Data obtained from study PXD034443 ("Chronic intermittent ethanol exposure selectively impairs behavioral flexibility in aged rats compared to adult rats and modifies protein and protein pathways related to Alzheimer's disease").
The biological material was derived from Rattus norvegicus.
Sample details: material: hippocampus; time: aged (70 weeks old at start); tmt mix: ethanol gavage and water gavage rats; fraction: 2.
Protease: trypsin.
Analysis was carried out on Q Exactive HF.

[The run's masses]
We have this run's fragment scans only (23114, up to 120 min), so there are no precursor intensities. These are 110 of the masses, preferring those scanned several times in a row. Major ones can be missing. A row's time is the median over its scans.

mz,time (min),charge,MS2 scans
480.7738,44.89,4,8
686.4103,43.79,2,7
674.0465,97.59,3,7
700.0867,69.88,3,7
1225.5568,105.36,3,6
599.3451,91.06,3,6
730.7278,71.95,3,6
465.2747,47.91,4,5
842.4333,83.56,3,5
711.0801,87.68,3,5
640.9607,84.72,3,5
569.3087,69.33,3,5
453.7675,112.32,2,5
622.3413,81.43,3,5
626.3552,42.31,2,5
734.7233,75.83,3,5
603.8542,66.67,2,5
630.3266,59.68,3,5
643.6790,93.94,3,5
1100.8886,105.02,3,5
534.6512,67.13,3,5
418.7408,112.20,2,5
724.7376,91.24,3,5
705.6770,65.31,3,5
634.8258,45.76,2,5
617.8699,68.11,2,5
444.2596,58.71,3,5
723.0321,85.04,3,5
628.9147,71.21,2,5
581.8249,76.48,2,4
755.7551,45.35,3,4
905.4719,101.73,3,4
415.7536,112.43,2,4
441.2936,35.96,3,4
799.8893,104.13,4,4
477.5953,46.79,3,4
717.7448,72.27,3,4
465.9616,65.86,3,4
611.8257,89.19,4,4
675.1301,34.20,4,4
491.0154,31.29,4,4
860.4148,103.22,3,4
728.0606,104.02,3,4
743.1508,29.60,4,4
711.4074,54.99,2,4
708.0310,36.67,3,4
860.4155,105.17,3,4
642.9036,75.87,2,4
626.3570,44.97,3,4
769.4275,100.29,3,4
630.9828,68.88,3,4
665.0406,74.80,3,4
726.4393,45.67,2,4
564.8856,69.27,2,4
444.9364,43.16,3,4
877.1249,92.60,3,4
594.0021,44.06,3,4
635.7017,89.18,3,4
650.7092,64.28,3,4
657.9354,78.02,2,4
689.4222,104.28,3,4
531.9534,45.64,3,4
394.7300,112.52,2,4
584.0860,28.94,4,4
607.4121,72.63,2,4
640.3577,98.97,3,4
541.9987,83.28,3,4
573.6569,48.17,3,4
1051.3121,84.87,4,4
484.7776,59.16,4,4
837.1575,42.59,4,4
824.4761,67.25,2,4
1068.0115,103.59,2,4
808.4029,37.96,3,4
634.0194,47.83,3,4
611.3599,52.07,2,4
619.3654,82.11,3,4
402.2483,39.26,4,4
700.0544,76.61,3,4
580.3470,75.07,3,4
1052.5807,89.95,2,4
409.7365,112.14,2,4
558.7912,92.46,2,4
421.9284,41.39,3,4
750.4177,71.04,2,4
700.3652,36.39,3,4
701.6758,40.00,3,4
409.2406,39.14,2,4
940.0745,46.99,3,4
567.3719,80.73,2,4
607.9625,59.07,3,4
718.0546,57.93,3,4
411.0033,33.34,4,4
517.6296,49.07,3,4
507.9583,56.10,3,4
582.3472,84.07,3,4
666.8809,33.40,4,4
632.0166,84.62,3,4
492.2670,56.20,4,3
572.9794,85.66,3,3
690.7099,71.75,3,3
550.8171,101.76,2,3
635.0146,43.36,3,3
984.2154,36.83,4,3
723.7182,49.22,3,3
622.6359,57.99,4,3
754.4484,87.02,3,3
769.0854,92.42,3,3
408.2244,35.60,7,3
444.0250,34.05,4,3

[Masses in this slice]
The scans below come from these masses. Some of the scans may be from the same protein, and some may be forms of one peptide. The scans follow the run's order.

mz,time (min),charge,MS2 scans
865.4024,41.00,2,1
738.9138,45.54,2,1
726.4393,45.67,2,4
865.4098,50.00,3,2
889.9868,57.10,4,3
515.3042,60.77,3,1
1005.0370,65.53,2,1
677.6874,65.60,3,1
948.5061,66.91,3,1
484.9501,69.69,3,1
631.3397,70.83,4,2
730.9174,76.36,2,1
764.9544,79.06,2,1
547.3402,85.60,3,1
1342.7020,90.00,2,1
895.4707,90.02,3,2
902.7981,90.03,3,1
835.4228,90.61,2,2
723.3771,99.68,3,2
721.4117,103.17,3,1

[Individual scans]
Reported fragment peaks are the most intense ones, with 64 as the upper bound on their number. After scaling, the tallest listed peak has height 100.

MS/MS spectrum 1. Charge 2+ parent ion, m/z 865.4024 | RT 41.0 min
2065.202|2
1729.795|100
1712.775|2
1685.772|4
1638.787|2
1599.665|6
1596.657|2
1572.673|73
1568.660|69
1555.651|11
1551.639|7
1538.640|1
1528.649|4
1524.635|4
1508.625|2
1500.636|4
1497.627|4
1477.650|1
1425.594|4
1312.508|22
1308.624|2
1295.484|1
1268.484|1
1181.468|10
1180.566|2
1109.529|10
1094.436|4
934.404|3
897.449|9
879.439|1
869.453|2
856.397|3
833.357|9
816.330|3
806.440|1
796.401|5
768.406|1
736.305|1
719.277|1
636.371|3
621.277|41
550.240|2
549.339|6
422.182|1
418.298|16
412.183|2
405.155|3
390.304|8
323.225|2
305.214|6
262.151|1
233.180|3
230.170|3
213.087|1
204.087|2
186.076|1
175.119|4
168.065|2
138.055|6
Peak assignments:
175.119: y(1)
262.151: y(2)
422.182: y(3)
550.240: y(4)
621.277: y(5)
736.305: y(6)
833.357: y(7)
934.404: y(8)
1094.436: y(9)
1181.468: y(10)
1312.508: y(11)
418.298: b(1)
549.339: b(2)
636.371: b(3)
796.401: b(4)
897.449: b(5)
1109.529: b(7)
1180.566: b(8)
1308.624: b(9)
405.155: y(3)-NH3
719.277: y(6)-NH3
816.330: y(7)-NH3
1295.484: y(11)-NH3
879.439: b(5)-H2O
390.304: a(1)
768.406: a(4)
869.453: a(5)
856.397: precursor-H2O(2+)
1729.795: precursor
412.183: int PDAQ
305.214: intact tag
Leading candidate: (tmtpro)-IMSC(cam)TPDAQC(cam)SR
Estimated confidence: almost certain
Also possible: nothing close

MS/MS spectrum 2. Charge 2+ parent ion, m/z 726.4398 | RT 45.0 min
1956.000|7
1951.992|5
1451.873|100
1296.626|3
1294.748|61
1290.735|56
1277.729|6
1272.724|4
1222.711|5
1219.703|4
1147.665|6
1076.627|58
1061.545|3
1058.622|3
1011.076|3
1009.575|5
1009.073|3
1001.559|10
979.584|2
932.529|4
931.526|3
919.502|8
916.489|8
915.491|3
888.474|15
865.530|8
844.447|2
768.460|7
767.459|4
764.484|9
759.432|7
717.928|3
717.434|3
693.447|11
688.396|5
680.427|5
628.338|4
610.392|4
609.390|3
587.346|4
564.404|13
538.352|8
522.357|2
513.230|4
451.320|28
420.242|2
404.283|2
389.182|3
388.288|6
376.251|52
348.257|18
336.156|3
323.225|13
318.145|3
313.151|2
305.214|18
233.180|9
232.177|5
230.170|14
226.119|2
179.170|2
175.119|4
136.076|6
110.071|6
Peak assignments:
451.320: y(1)
564.404: y(2)
693.447: y(3)
764.484: y(4)
865.530: y(5)
1076.627: y(7)
376.251: b(1)
587.346: b(3)
688.396: b(4)
759.432: b(5)
888.474: b(6)
1001.559: b(7)
1058.622: y(7)-H2O
348.257: a(1)
717.434: precursor-H2O(2+)
717.928: precursor-NH3(2+)
1451.873: precursor
313.151: int PNT
513.230: int PNTAE
305.214: intact tag
Leading candidate: (tmtpro)-APNTAELK(tmtpro)
Estimated confidence: almost certain
Also possible: nothing close

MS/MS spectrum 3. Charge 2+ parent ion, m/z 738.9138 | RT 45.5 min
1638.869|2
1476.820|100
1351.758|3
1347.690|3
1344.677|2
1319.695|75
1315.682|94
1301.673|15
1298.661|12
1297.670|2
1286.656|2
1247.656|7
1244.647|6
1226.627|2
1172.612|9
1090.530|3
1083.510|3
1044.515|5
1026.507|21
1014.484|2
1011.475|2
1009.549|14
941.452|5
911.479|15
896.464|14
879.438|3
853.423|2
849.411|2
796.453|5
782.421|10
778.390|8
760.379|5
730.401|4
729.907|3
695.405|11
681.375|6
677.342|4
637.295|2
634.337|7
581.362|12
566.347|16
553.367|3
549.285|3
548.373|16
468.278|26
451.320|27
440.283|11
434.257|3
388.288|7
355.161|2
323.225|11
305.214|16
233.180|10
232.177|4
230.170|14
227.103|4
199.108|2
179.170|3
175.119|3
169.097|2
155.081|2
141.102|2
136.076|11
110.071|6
Peak assignments:
451.320: y(1)
566.347: y(2)
681.375: y(3)
782.421: y(4)
896.464: y(5)
1009.549: y(6)
468.278: b(1)
581.362: b(2)
695.405: b(3)
796.453: b(4)
911.479: b(5)
1026.507: b(6)
879.438: y(5)-NH3
440.283: a(1)
553.367: a(2)
729.907: precursor-H2O(2+)
730.401: precursor-NH3(2+)
1476.820: precursor
136.076: Y immonium
305.214: intact tag
Leading candidate: (tmtpro)-YLNTDDK(tmtpro)
Estimated confidence: almost certain
Also possible: nothing close

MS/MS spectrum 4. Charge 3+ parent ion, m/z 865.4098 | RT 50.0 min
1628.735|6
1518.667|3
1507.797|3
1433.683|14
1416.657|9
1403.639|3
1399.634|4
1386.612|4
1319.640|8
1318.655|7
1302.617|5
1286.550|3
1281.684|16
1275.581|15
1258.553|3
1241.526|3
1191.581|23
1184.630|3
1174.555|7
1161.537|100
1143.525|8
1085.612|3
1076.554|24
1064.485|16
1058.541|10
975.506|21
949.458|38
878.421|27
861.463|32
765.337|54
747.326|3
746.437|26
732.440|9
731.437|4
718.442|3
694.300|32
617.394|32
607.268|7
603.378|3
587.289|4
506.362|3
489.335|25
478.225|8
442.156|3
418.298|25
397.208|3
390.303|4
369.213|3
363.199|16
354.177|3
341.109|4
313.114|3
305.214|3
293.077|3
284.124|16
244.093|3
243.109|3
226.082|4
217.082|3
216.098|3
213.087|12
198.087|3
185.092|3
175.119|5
Peak assignments:
175.119: y(1)
363.199: y(3)
478.225: y(4)
607.268: y(5)
694.300: y(6)
765.337: y(7)
878.421: y(8)
949.458: y(9)
1064.485: y(10)
1161.537: y(11)
1275.581: y(12)
1403.639: y(13)
1518.667: y(14)
418.298: b(1)
489.335: b(2)
617.394: b(3)
746.437: b(4)
861.463: b(5)
975.506: b(6)
1076.554: b(7)
1191.581: b(8)
1319.640: b(9)
1433.683: b(10)
747.326: y(7)-H2O
1143.525: y(11)-H2O
1258.553: y(12)-NH3
1386.612: y(13)-NH3
1058.541: b(7)-H2O
1174.555: b(8)-NH3
1302.617: b(9)-NH3
1416.657: b(10)-NH3
1628.735: b(12)-NH3
390.303: a(1)
718.442: a(4)
185.092: int PD-CO
198.087: int NT-H2O
213.087: int PD
216.098: int NT
217.082: int TD
243.109: int QN
244.093: int DQ
284.124: int PDA
397.208: int PDAL
305.214: intact tag
Leading candidate: (tmtpro)-LAQEDNTDQNPDALASEDTSR
Estimated confidence: almost certain
Also possible: nothing close

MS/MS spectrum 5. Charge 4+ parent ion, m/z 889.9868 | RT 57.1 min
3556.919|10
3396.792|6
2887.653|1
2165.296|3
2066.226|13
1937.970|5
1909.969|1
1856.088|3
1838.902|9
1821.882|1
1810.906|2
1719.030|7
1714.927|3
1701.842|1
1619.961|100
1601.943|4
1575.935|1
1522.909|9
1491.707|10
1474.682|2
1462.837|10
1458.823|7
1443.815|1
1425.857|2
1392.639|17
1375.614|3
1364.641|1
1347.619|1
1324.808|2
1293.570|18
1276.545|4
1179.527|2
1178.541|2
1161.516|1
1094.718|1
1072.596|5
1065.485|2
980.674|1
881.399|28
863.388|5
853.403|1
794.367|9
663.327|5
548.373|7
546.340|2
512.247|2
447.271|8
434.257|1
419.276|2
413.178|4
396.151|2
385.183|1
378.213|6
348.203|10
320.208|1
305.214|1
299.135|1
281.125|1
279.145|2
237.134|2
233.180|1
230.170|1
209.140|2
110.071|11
Peak assignments:
548.373: y(2)
980.674: y(3)
1094.718: y(4)
1324.808: y(6)
1425.857: y(7)
1522.909: y(8)
1619.961: y(9)
1719.030: y(10)
1856.088: y(11)
2066.226: y(13)
2165.296: y(14)
434.257: b(1)
663.327: b(3)
794.367: b(4)
881.399: b(5)
1065.485: b(7)
1179.527: b(8)
1293.570: b(9)
1392.639: b(10)
1491.707: b(11)
1701.842: b(13)
1838.902: b(14)
1937.970: b(15)
1601.943: y(9)-H2O
863.388: b(5)-H2O
1161.516: b(8)-H2O
1276.545: b(9)-NH3
1375.614: b(10)-NH3
1474.682: b(11)-NH3
1821.882: b(14)-NH3
853.403: a(5)
1364.641: a(10)
1810.906: a(14)
1909.969: a(15)
3556.919: precursor
209.140: int HV-CO
237.134: int HV
281.125: int PSN-H2O
299.135: int PSN
348.203: int PIH
413.178: int PSNN
447.271: int VPIH
512.247: int PSNNV
110.071: H immonium
305.214: intact tag
Leading candidate: (tmtpro)-ENDMSPSNNVVPIHVPPTTENK(tmtpro)PK(tmtpro)
Estimated confidence: almost certain
Also possible: nothing close

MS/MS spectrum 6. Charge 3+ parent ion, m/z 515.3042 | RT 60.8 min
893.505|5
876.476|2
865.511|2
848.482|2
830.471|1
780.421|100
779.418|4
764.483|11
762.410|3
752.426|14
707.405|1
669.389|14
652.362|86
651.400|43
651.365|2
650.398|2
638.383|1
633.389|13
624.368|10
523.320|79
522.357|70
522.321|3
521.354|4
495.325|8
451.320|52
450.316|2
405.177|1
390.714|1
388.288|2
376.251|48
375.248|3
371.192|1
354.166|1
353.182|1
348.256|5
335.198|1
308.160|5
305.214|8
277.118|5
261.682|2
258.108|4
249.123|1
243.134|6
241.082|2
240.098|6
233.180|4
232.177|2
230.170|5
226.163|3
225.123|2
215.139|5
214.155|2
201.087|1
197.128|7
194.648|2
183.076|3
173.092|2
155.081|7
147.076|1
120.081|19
Peak assignments:
451.320: y(1)
226.163: y(1)(2+)
522.357: y(2)
261.682: y(2)(2+)
651.400: y(3)
764.483: y(4)
376.251: b(1)
523.320: b(2)
652.362: b(3)
780.421: b(4)
893.505: b(5)
633.389: y(3)-H2O
762.410: b(4)-H2O
876.476: b(5)-NH3
348.256: a(1)
495.325: a(2)
624.368: a(3)
752.426: a(4)
865.511: a(5)
173.092: int EA-CO
183.076: int EA-H2O
201.087: int EA
215.139: int LE-CO
225.123: int LE-H2O
240.098: int EQ-H2O
243.134: int LE
249.123: int FE-CO
258.108: int EQ
277.118: int FE
353.182: int EQL-H2O
371.192: int EQL
405.177: int FEQ
120.081: F immonium
305.214: intact tag
Leading candidate: (tmtpro)-AFEQLEAK(tmtpro)
Estimated confidence: almost certain
Also possible: nothing close

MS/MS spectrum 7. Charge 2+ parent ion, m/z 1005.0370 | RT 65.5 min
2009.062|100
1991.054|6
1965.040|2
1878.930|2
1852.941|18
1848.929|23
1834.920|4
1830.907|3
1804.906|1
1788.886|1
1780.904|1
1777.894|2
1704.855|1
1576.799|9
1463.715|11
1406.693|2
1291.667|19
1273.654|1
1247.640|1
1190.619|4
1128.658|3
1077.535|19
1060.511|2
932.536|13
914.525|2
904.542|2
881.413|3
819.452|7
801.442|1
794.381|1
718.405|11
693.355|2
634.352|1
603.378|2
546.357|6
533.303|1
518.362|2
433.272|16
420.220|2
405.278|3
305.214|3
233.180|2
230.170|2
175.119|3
Peak assignments:
175.119: y(1)
420.220: y(4)
533.303: y(5)
634.352: y(6)
794.381: y(7)
881.413: y(8)
1077.535: y(10)
1190.619: y(11)
1291.667: y(12)
1406.693: y(13)
1463.715: y(14)
1576.799: y(15)
433.272: b(1)
546.357: b(2)
603.378: b(3)
718.405: b(4)
819.452: b(5)
932.536: b(6)
1128.658: b(8)
1060.511: y(10)-NH3
1273.654: y(12)-H2O
801.442: b(5)-H2O
914.525: b(6)-H2O
405.278: a(1)
518.362: a(2)
904.542: a(6)
2009.062: precursor
305.214: intact tag
Leading candidate: (tmtpro)-QIGDTLPVSC(cam)TISASR
Estimated confidence: almost certain
Also possible: nothing close

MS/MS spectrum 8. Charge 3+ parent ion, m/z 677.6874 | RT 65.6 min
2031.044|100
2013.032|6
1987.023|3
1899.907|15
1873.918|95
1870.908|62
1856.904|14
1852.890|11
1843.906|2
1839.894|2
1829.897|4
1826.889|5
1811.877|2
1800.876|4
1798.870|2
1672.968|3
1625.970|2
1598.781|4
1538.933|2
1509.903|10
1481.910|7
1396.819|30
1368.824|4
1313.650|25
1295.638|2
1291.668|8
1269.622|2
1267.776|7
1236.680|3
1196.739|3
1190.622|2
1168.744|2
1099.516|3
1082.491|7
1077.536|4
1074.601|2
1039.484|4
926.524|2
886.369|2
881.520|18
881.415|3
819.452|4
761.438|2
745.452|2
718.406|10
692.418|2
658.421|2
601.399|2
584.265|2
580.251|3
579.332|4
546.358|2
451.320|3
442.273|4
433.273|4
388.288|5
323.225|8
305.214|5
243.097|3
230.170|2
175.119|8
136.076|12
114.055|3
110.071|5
Peak assignments:
175.119: y(1)
881.415: y(8)
1077.536: y(10)
1190.622: y(11)
1291.668: y(12)
1598.781: y(15)
433.273: b(1)
546.358: b(2)
1839.894: b(15)-NH3
2031.044: precursor
305.214: intact tag
Leading candidate: (tmtpro)-QIGDTLPVSC(cam)TISASR, carrying a sodium ion in place of a proton (+21.982 Da) at an undetermined site
Estimated confidence: about even
Also possible: nothing close

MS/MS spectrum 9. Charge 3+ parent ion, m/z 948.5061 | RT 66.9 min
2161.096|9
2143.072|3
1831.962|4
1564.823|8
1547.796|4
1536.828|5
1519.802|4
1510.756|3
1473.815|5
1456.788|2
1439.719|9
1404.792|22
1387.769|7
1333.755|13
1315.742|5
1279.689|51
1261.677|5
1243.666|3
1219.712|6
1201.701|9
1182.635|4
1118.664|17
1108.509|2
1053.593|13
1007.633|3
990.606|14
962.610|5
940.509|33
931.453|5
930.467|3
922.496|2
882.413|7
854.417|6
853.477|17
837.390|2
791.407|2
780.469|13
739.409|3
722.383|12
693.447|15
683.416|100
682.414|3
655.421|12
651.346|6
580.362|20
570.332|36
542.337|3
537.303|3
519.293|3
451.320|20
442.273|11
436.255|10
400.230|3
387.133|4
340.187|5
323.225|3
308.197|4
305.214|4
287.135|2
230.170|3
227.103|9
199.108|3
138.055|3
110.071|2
Peak assignments:
451.320: y(1)
580.362: y(2)
693.447: y(3)
853.477: y(4)
940.509: y(5)
1053.593: y(6)
1182.635: y(7)
1279.689: y(8)
1439.719: y(9)
1510.756: y(10)
2161.096: y(16)
442.273: b(1)
570.332: b(2)
683.416: b(3)
780.469: b(4)
990.606: b(6)
1118.664: b(7)
1219.712: b(8)
1333.755: b(9)
1404.792: b(10)
1564.823: b(11)
922.496: y(5)-H2O
1261.677: y(8)-H2O
854.417: y(12)-H2O(2+)
2143.072: y(16)-H2O
1201.701: b(8)-H2O
1315.742: b(9)-H2O
1387.769: b(10)-NH3
1547.796: b(11)-NH3
542.337: a(2)
655.421: a(3)
962.610: a(6)
1536.828: a(11)
199.108: int PE-CO
227.103: int PE
287.135: int TNA
308.197: int LPP
340.187: int PEL
387.133: int C(cam)PE
436.255: int QLPP
537.303: int PPLQT
651.346: int PPLQTN
110.071: H immonium
305.214: intact tag
Leading candidate: (tmtpro)-HQLPPLQTNAC(cam)PELSC(cam)LEK(tmtpro)
Estimated confidence: almost certain
Also possible: nothing close

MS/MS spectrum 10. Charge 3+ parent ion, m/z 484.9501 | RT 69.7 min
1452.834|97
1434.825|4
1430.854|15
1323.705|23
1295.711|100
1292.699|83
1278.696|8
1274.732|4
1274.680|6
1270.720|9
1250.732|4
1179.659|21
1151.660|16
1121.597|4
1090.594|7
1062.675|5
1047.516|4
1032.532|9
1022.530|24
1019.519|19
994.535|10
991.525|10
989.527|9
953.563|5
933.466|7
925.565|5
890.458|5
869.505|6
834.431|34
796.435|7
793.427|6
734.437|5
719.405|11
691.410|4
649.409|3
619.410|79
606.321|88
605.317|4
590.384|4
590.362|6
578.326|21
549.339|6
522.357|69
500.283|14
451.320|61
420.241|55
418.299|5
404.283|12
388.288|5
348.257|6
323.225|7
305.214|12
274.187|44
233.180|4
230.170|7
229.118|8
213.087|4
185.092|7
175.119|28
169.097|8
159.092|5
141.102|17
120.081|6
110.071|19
Peak assignments:
175.119: y(1)
274.187: y(2)
500.283: y(4)
404.283: b(1)
590.384: b(3)
953.563: b(6)
1179.659: b(8)
933.466: y(8)-NH3
1032.532: y(9)-NH3
925.565: a(6)
1151.660: a(8)
1452.834: precursor
305.214: intact tag
Leading candidate: (tmtpro)-VVSLVEPEVR with a sodium ion in place of a proton (+21.982 Da) (unlocalised)
Estimated confidence: less likely
Also possible: nothing close

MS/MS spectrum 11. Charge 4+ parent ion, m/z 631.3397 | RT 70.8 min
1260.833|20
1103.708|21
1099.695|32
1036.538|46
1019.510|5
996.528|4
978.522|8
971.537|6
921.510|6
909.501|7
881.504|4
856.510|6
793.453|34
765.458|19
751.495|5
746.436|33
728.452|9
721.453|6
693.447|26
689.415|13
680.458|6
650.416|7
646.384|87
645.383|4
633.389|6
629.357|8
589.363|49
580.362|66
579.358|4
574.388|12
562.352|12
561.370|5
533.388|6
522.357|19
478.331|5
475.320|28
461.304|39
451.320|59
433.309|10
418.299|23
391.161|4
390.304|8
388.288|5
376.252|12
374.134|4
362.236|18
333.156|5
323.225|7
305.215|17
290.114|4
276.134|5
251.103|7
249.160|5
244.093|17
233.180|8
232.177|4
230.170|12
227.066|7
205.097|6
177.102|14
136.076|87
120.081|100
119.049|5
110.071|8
Peak assignments:
451.320: y(1)
522.357: y(2)
650.416: y(3)
721.453: y(4)
376.252: b(1)
475.320: b(2)
574.388: b(3)
689.415: b(4)
746.436: b(5)
909.501: b(6)
996.528: b(7)
433.309: y(1)-H2O
633.389: y(3)-NH3
978.522: b(7)-H2O
881.504: a(6)
276.134: int AGF
333.156: int GAGF
120.081: F immonium
136.076: Y immonium
305.215: intact tag
Leading candidate: (tmtpro)-AVVN(deam)GYSASDTVGAGFAQAK(tmtpro)
Estimated confidence: almost certain
Also possible: nothing close

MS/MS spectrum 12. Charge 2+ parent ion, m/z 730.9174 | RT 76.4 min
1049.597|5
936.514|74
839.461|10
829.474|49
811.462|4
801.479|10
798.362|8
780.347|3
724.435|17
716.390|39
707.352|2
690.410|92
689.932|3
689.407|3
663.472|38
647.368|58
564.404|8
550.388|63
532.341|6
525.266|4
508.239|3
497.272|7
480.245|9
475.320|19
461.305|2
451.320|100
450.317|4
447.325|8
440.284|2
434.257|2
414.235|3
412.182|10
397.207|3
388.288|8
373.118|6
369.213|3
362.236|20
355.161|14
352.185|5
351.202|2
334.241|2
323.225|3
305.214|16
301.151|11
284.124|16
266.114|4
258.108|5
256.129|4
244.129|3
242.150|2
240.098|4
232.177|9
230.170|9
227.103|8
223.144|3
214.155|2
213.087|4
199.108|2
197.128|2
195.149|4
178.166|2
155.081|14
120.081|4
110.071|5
Peak assignments:
451.320: y(1)
550.388: y(2)
663.472: y(3)
362.236: b(1)
475.320: b(2)
532.341: b(3)
647.368: b(4)
798.362: b(5)
780.347: b(5)-H2O
334.241: a(1)
447.325: a(2)
305.214: intact tag
Leading candidate: (tmtpro)-GLGDC(triox)LVK(tmtpro)
Estimated confidence: highly likely
Also possible: nothing close

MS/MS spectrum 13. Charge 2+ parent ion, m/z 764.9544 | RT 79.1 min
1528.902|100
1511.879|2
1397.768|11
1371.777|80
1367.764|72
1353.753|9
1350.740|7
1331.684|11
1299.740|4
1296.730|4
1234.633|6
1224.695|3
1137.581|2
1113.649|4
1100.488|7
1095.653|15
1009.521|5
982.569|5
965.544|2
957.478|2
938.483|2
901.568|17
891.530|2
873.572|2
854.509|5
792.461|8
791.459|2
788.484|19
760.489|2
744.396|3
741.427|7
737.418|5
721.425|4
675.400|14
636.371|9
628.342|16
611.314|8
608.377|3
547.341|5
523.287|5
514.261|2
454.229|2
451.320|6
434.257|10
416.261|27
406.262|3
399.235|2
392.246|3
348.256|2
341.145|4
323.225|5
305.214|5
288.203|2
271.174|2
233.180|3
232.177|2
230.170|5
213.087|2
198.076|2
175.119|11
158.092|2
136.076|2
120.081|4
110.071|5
Peak assignments:
175.119: y(1)
288.203: y(2)
416.261: y(3)
628.342: y(5)
741.427: y(6)
854.509: y(7)
982.569: y(8)
1095.653: y(9)
434.257: b(1)
547.341: b(2)
675.400: b(3)
788.484: b(4)
901.568: b(5)
1113.649: b(7)
158.092: y(1)-NH3
271.174: y(2)-NH3
399.235: y(3)-NH3
514.261: y(4)-NH3
611.314: y(5)-NH3
965.544: y(8)-NH3
406.262: a(1)
760.489: a(4)
873.572: a(5)
1528.902: precursor
341.145: int PDQ
454.229: int IPDQ
305.214: intact tag
Leading candidate: (tmtpro)-ELQLIPDQLR
Estimated confidence: almost certain
Also possible: nothing close

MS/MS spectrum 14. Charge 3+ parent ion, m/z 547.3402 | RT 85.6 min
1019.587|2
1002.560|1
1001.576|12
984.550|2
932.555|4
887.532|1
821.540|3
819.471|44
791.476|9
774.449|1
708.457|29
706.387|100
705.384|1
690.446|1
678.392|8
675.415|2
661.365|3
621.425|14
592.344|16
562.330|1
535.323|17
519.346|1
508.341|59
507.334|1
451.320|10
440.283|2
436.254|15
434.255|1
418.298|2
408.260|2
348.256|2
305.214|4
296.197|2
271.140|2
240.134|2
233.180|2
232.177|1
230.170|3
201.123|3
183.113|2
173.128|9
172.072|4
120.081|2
Peak assignments:
451.320: y(1)
508.341: y(2)
621.425: y(3)
708.457: y(4)
821.540: y(5)
436.254: b(1)
535.323: b(2)
592.344: b(3)
706.387: b(4)
819.471: b(5)
932.555: b(6)
1019.587: b(7)
690.446: y(4)-H2O
1001.576: b(7)-H2O
1002.560: b(7)-NH3
408.260: a(1)
678.392: a(4)
791.476: a(5)
172.072: int GN
173.128: int LS-CO
183.113: int LS-H2O
201.123: int LS
271.140: int VGN
305.214: intact tag
Leading candidate: (tmtpro)-MVGNLLSLGK(tmtpro)
Estimated confidence: almost certain
Also possible: nothing close

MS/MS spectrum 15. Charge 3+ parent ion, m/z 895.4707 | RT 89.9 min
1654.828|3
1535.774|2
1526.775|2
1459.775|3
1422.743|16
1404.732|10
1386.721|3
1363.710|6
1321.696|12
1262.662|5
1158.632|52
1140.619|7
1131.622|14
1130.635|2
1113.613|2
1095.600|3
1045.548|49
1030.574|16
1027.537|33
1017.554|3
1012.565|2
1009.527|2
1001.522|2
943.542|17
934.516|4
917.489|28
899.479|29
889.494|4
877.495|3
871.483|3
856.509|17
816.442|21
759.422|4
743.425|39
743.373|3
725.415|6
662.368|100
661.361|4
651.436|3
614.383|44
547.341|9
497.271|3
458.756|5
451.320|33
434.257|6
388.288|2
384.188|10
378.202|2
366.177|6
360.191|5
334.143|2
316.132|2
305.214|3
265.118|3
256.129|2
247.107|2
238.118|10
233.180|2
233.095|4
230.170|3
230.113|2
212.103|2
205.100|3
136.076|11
Peak assignments:
451.320: y(1)
614.383: y(2)
743.425: y(3)
856.509: y(4)
943.542: y(5)
1030.574: y(6)
1131.622: y(7)
1262.662: y(8)
1363.710: y(9)
1526.775: y(10)
434.257: b(1)
547.341: b(2)
662.368: b(3)
759.422: b(4)
816.442: b(5)
917.489: b(6)
1045.548: b(7)
1158.632: b(8)
1321.696: b(9)
1422.743: b(10)
1654.828: b(12)
725.415: y(3)-H2O
1012.565: y(6)-H2O
1113.613: y(7)-H2O
899.479: b(6)-H2O
1027.537: b(7)-H2O
1140.619: b(8)-H2O
1404.732: b(10)-H2O
1535.774: b(11)-H2O
889.494: a(6)
1017.554: a(7)
1130.635: a(8)
205.100: int TM-CO
212.103: int TQ-H2O
230.113: int TQ
233.095: int TM
238.118: int PGT-H2O
247.107: int YT-H2O
256.129: int PGT
265.118: int YT
316.132: int TMT-H2O
334.143: int TMT
360.191: int LYT-H2O
378.202: int LYT
384.188: int PGTQ
497.271: int PGTQL
136.076: Y immonium
305.214: intact tag
Leading candidate: (tmtpro)-EIDPGTQLYTMTSSLEYK(tmtpro)
Estimated confidence: almost certain
Also possible: nothing close

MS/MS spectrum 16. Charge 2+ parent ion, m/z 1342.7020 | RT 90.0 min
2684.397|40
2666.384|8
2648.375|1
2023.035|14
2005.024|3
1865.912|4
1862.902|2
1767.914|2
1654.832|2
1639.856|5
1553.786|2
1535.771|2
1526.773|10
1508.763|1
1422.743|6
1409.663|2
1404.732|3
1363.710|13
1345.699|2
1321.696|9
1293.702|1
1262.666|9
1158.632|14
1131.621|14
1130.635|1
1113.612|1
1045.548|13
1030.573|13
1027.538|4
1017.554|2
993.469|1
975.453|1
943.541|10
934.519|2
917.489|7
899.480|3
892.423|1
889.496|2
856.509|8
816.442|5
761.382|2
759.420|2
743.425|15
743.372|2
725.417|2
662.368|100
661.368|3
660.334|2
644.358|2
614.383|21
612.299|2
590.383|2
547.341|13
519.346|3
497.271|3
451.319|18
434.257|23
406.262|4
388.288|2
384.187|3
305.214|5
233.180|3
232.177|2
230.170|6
The same neutral mass as scan 15, in a different charge state and at about the same time. Recurring here: scan 15's y(3), y(4), y(5), y(6), y(7), y(8), y(9) and y(10).
Peak assignments:
451.319: y(1)
614.383: y(2)
743.425: y(3)
856.509: y(4)
943.541: y(5)
1030.573: y(6)
1131.621: y(7)
1262.666: y(8)
1363.710: y(9)
1526.773: y(10)
1639.856: y(11)
1767.914: y(12)
2023.035: y(15)
434.257: b(1)
547.341: b(2)
662.368: b(3)
759.420: b(4)
816.442: b(5)
917.489: b(6)
1045.548: b(7)
1158.632: b(8)
1321.696: b(9)
1422.743: b(10)
1553.786: b(11)
1654.832: b(12)
725.417: y(3)-H2O
1113.612: y(7)-H2O
1345.699: y(9)-H2O
1508.763: y(10)-H2O
2005.024: y(15)-H2O
644.358: b(3)-H2O
899.480: b(6)-H2O
1027.538: b(7)-H2O
1404.732: b(10)-H2O
1535.771: b(11)-H2O
406.262: a(1)
519.346: a(2)
889.496: a(6)
1017.554: a(7)
1130.635: a(8)
1293.702: a(9)
2684.397: precursor
384.187: int PGTQ
497.271: int PGTQL
660.334: int PGTQLY
305.214: intact tag
Leading candidate: (tmtpro)-EIDPGTQLYTMTSSLEYK(tmtpro)
Estimated confidence: almost certain
Also possible: nothing close

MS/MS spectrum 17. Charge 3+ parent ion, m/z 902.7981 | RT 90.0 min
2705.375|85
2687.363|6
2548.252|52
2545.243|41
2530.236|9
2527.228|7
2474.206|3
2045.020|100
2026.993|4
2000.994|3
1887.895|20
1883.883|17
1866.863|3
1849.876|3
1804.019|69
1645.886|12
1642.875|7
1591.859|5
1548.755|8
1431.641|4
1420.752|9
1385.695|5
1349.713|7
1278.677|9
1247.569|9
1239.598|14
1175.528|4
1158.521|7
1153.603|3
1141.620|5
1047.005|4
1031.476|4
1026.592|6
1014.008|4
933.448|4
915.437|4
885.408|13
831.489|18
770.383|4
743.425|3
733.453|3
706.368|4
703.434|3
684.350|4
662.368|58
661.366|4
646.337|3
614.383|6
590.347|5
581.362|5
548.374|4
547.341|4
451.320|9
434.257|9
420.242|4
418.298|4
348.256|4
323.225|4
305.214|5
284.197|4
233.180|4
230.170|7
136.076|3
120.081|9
Peak assignments:
451.320: y(1)
614.383: y(2)
1153.603: y(7)
1385.695: y(9)
1548.755: y(10)
2045.020: y(15)
434.257: b(1)
547.341: b(2)
662.368: b(3)
684.350: y(9)-H2O(2+)
2026.993: y(15)-H2O
1014.008: y(15)-H2O(2+)
136.076: Y immonium
305.214: intact tag
Leading candidate: (tmtpro)-EIDPGTQLYTMTSSLEYK(tmtpro) + a sodium ion in place of a proton (+21.982 Da) (site open)
Estimated confidence: about even
Also possible: nothing close

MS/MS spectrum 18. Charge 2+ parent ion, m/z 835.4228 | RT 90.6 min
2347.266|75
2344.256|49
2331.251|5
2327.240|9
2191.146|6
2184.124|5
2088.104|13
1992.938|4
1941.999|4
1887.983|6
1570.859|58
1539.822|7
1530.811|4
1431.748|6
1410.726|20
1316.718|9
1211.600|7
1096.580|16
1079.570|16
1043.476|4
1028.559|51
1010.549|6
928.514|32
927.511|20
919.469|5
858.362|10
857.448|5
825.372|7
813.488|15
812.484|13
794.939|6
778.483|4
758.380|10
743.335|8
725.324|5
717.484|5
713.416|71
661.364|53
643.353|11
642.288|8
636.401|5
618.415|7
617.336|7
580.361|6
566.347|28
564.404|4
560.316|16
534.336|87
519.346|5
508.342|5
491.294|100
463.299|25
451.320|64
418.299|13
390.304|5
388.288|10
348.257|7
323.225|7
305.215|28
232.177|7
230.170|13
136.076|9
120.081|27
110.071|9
Peak assignments:
451.320: y(1)
566.347: y(2)
713.416: y(3)
812.484: y(4)
927.511: y(5)
1028.559: y(6)
491.294: b(1)
642.288: b(2)
743.335: b(3)
858.362: b(4)
1010.549: y(6)-H2O
725.324: b(3)-H2O
463.299: a(1)
120.081: F immonium
305.215: intact tag
Leading candidate: (tmtpro)-WC(triox)TDVFDK(tmtpro)
Estimated confidence: highly likely
Also possible: nothing close

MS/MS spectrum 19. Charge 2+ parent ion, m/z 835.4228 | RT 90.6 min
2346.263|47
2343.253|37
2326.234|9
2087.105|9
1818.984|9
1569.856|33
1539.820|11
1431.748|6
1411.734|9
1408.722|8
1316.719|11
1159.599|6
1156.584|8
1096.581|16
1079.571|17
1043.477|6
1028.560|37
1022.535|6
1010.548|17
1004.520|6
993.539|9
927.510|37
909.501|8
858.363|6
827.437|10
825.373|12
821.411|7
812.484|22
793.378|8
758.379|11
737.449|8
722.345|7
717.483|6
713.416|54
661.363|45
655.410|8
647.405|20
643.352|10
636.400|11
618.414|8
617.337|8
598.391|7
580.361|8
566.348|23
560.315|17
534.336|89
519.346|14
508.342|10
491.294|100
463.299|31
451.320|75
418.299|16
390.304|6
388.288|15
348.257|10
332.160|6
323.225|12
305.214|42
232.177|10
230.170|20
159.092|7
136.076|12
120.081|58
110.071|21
The same precursor as scan 18 and at about the same time. Recurring here: scan 18's b(1), b(4), y(1), y(2), y(3), y(4), y(5) and y(6).
Peak assignments:
451.320: y(1)
566.348: y(2)
713.416: y(3)
812.484: y(4)
927.510: y(5)
1028.560: y(6)
491.294: b(1)
858.363: b(4)
909.501: y(5)-H2O
1010.548: y(6)-H2O
463.299: a(1)
120.081: F immonium
159.092: W immonium
305.214: intact tag
Leading candidate: (tmtpro)-WC(triox)TDVFDK(tmtpro)
Estimated confidence: highly likely
Also possible: nothing close

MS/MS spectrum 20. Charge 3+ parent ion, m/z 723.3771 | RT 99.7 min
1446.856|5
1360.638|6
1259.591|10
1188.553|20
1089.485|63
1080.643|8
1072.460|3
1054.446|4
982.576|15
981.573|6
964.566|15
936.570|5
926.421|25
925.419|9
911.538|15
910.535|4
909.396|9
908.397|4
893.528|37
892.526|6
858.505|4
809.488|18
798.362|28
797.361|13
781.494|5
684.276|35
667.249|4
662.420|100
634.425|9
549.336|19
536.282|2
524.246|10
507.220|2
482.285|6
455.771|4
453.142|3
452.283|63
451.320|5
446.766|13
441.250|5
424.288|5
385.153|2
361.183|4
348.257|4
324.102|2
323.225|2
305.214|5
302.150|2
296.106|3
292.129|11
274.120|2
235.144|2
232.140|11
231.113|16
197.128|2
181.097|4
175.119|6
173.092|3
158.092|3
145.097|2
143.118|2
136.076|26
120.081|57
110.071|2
Peak assignments:
175.119: y(1)
232.140: y(2)
361.183: y(3)
181.097: y(3)(2+)
524.246: y(4)
684.276: y(5)
797.361: y(6)
925.419: y(7)
452.283: b(1)
549.336: b(2)
662.420: b(3)
809.488: b(4)
910.535: b(5)
981.573: b(6)
1080.643: b(7)
158.092: y(1)-NH3
507.220: y(4)-NH3
667.249: y(5)-NH3
908.397: y(7)-NH3
892.526: b(5)-H2O
424.288: a(1)
634.425: a(3)
781.494: a(4)
145.097: int TA-CO
173.092: int TA
274.120: int IC(cam)
292.129: int YQ
296.106: int C(cam)Y-CO
324.102: int C(cam)Y
453.142: int C(cam)YE
120.081: F immonium
136.076: Y immonium
305.214: intact tag
Leading candidate: (tmtpro)-FPLFTAVYQIC(cam)YEGR
Estimated confidence: almost certain
Also possible: nothing close

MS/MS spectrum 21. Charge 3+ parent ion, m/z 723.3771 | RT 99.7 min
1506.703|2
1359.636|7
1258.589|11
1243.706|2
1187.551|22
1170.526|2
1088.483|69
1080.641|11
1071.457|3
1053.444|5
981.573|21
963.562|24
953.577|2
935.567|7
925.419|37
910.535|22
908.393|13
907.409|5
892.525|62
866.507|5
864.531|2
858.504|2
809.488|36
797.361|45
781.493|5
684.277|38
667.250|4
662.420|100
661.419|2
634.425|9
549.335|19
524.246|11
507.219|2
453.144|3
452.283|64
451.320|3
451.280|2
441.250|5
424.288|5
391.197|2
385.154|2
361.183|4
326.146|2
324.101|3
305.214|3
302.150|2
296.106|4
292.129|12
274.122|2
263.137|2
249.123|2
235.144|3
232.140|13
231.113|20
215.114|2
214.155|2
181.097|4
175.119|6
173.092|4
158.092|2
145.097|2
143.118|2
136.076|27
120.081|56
The same precursor as scan 20 and at about the same time. Recurring here: that scan's y(1), y(2), y(3), y(3)(2+), y(4), y(5), y(6) and y(7).
Peak assignments:
175.119: y(1)
232.140: y(2)
361.183: y(3)
181.097: y(3)(2+)
524.246: y(4)
684.277: y(5)
797.361: y(6)
925.419: y(7)
1088.483: y(8)
1187.551: y(9)
1258.589: y(10)
1359.636: y(11)
1506.703: y(12)
452.283: b(1)
549.335: b(2)
662.420: b(3)
809.488: b(4)
910.535: b(5)
981.573: b(6)
1080.641: b(7)
1243.706: b(8)
158.092: y(1)-NH3
215.114: y(2)-NH3
507.219: y(4)-NH3
667.250: y(5)-NH3
907.409: y(7)-H2O
908.393: y(7)-NH3
1071.457: y(8)-NH3
1170.526: y(9)-NH3
892.525: b(5)-H2O
963.562: b(6)-H2O
424.288: a(1)
634.425: a(3)
781.493: a(4)
953.577: a(6)
145.097: int TA-CO
173.092: int TA
231.113: int FT-H2O
235.144: int VY-CO
249.123: int FT
263.137: int VY
274.122: int IC(cam)
292.129: int YQ
296.106: int C(cam)Y-CO
324.101: int C(cam)Y
391.197: int VYQ
453.144: int C(cam)YE
120.081: F immonium
136.076: Y immonium
305.214: intact tag
Leading candidate: (tmtpro)-FPLFTAVYQIC(cam)YEGR
Estimated confidence: almost certain
Also possible: nothing close

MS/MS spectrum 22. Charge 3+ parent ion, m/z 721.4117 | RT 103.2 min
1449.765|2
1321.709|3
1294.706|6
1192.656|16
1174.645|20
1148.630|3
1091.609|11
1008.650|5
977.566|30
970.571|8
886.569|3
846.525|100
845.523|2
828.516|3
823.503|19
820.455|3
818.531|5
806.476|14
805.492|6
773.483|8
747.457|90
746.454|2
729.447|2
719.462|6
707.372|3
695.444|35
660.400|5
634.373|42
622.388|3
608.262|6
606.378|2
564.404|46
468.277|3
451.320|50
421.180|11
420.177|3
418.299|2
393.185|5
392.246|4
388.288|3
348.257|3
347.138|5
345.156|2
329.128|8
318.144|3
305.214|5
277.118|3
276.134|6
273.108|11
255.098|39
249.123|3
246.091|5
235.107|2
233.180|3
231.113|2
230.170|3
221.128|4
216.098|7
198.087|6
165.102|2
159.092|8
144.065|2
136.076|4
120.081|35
Peak assignments:
451.320: y(1)
564.404: y(2)
695.444: y(3)
823.503: y(4)
970.571: y(5)
392.246: b(1)
634.373: b(3)
747.457: b(4)
846.525: b(5)
977.566: b(6)
1091.609: b(7)
1192.656: b(8)
805.492: y(4)-H2O
806.476: y(4)-NH3
820.455: y(11)-H2O(2+)
729.447: b(4)-H2O
828.516: b(5)-H2O
1174.645: b(8)-H2O
1321.709: b(9)-H2O
1449.765: b(10)-H2O
606.378: a(3)
719.462: a(4)
818.531: a(5)
198.087: int NT-H2O
216.098: int NT
221.128: int TF-CO
231.113: int TF-H2O
246.091: int MN
249.123: int TF
276.134: int FQ
329.128: int MNT-H2O
345.156: int VMN
347.138: int MNT
120.081: F immonium
305.214: intact tag
Leading candidate: (tmtpro)-SLELVMNTFQMLK(tmtpro)
Estimated confidence: almost certain
Also possible: nothing close

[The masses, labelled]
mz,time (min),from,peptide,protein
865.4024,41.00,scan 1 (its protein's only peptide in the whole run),(tmtpro)-IMSC(cam)TPDAQC(cam)SR,Ube2o (rests on one peptide)
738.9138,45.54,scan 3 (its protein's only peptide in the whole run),(tmtpro)-YLNTDDK(tmtpro),Napepld (rests on one peptide)
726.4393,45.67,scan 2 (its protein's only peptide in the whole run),(tmtpro)-APNTAELK(tmtpro),Rela (rests on one peptide)
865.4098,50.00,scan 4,(tmtpro)-LAQEDNTDQNPDALASEDTSR,Zwint
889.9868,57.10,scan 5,(tmtpro)-ENDMSPSNNVVPIHVPPTTENK(tmtpro)PK(tmtpro),Rab11a
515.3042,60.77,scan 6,(tmtpro)-AFEQLEAK(tmtpro),Zwint
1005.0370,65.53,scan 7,(tmtpro)-QIGDTLPVSC(cam)TISASR,Alcam
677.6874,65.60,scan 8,(tmtpro)-QIGDTLPVSC(cam)TISASR with a sodium ion in place of a proton (+21.982 Da) (unlocalised) (only a guess),"Alcam, if the peptide is right"
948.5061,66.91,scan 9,(tmtpro)-HQLPPLQTNAC(cam)PELSC(cam)LEK(tmtpro),Hexim1
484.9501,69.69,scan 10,(tmtpro)-VVSLVEPEVR + a sodium ion in place of a proton (+21.982 Da) (site open) (only a guess),"Ntrk3, if the peptide is right"
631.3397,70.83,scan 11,(tmtpro)-AVVN(deam)GYSASDTVGAGFAQAK(tmtpro),Hspa12a
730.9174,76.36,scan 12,(tmtpro)-GLGDC(triox)LVK(tmtpro),Slc25a5
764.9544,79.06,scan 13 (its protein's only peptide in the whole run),(tmtpro)-ELQLIPDQLR,Nup88 (rests on one peptide)
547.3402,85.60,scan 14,(tmtpro)-MVGNLLSLGK(tmtpro),Fbxo21
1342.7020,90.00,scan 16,(tmtpro)-EIDPGTQLYTMTSSLEYK(tmtpro),Alcam
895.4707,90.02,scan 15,(tmtpro)-EIDPGTQLYTMTSSLEYK(tmtpro),Alcam
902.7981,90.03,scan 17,(tmtpro)-EIDPGTQLYTMTSSLEYK(tmtpro) with a sodium ion in place of a proton (+21.982 Da) (unlocalised) (only a guess),"Alcam, if the peptide is right"
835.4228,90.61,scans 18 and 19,(tmtpro)-WC(triox)TDVFDK(tmtpro),Hspa12a
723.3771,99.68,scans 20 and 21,(tmtpro)-FPLFTAVYQIC(cam)YEGR,Gpd1l
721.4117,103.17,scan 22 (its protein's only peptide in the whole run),(tmtpro)-SLELVMNTFQMLK(tmtpro),Adprm (rests on one peptide)

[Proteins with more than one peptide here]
- Scans 4 and 6: 2 peptides of Outer kinetochore KNL1 complex subunit ZWINT (Zwint, Q8VIL3). These scans cover residues 88-108 and 156-163 of its 266 residues.
- Scans 7, 15 and 16: 2 peptides of CD166 antigen (Alcam, O35112). These scans cover residues 191-208 and 345-360 of its 583 residues. Scans 8 and 17 may belong here too.
- Scans 11, 18 and 19: 2 peptides of Heat shock 70 kDa protein 12A (Hspa12a, A0A8I6A691). These scans cover residues 277-296 and 579-586 of its 691 residues.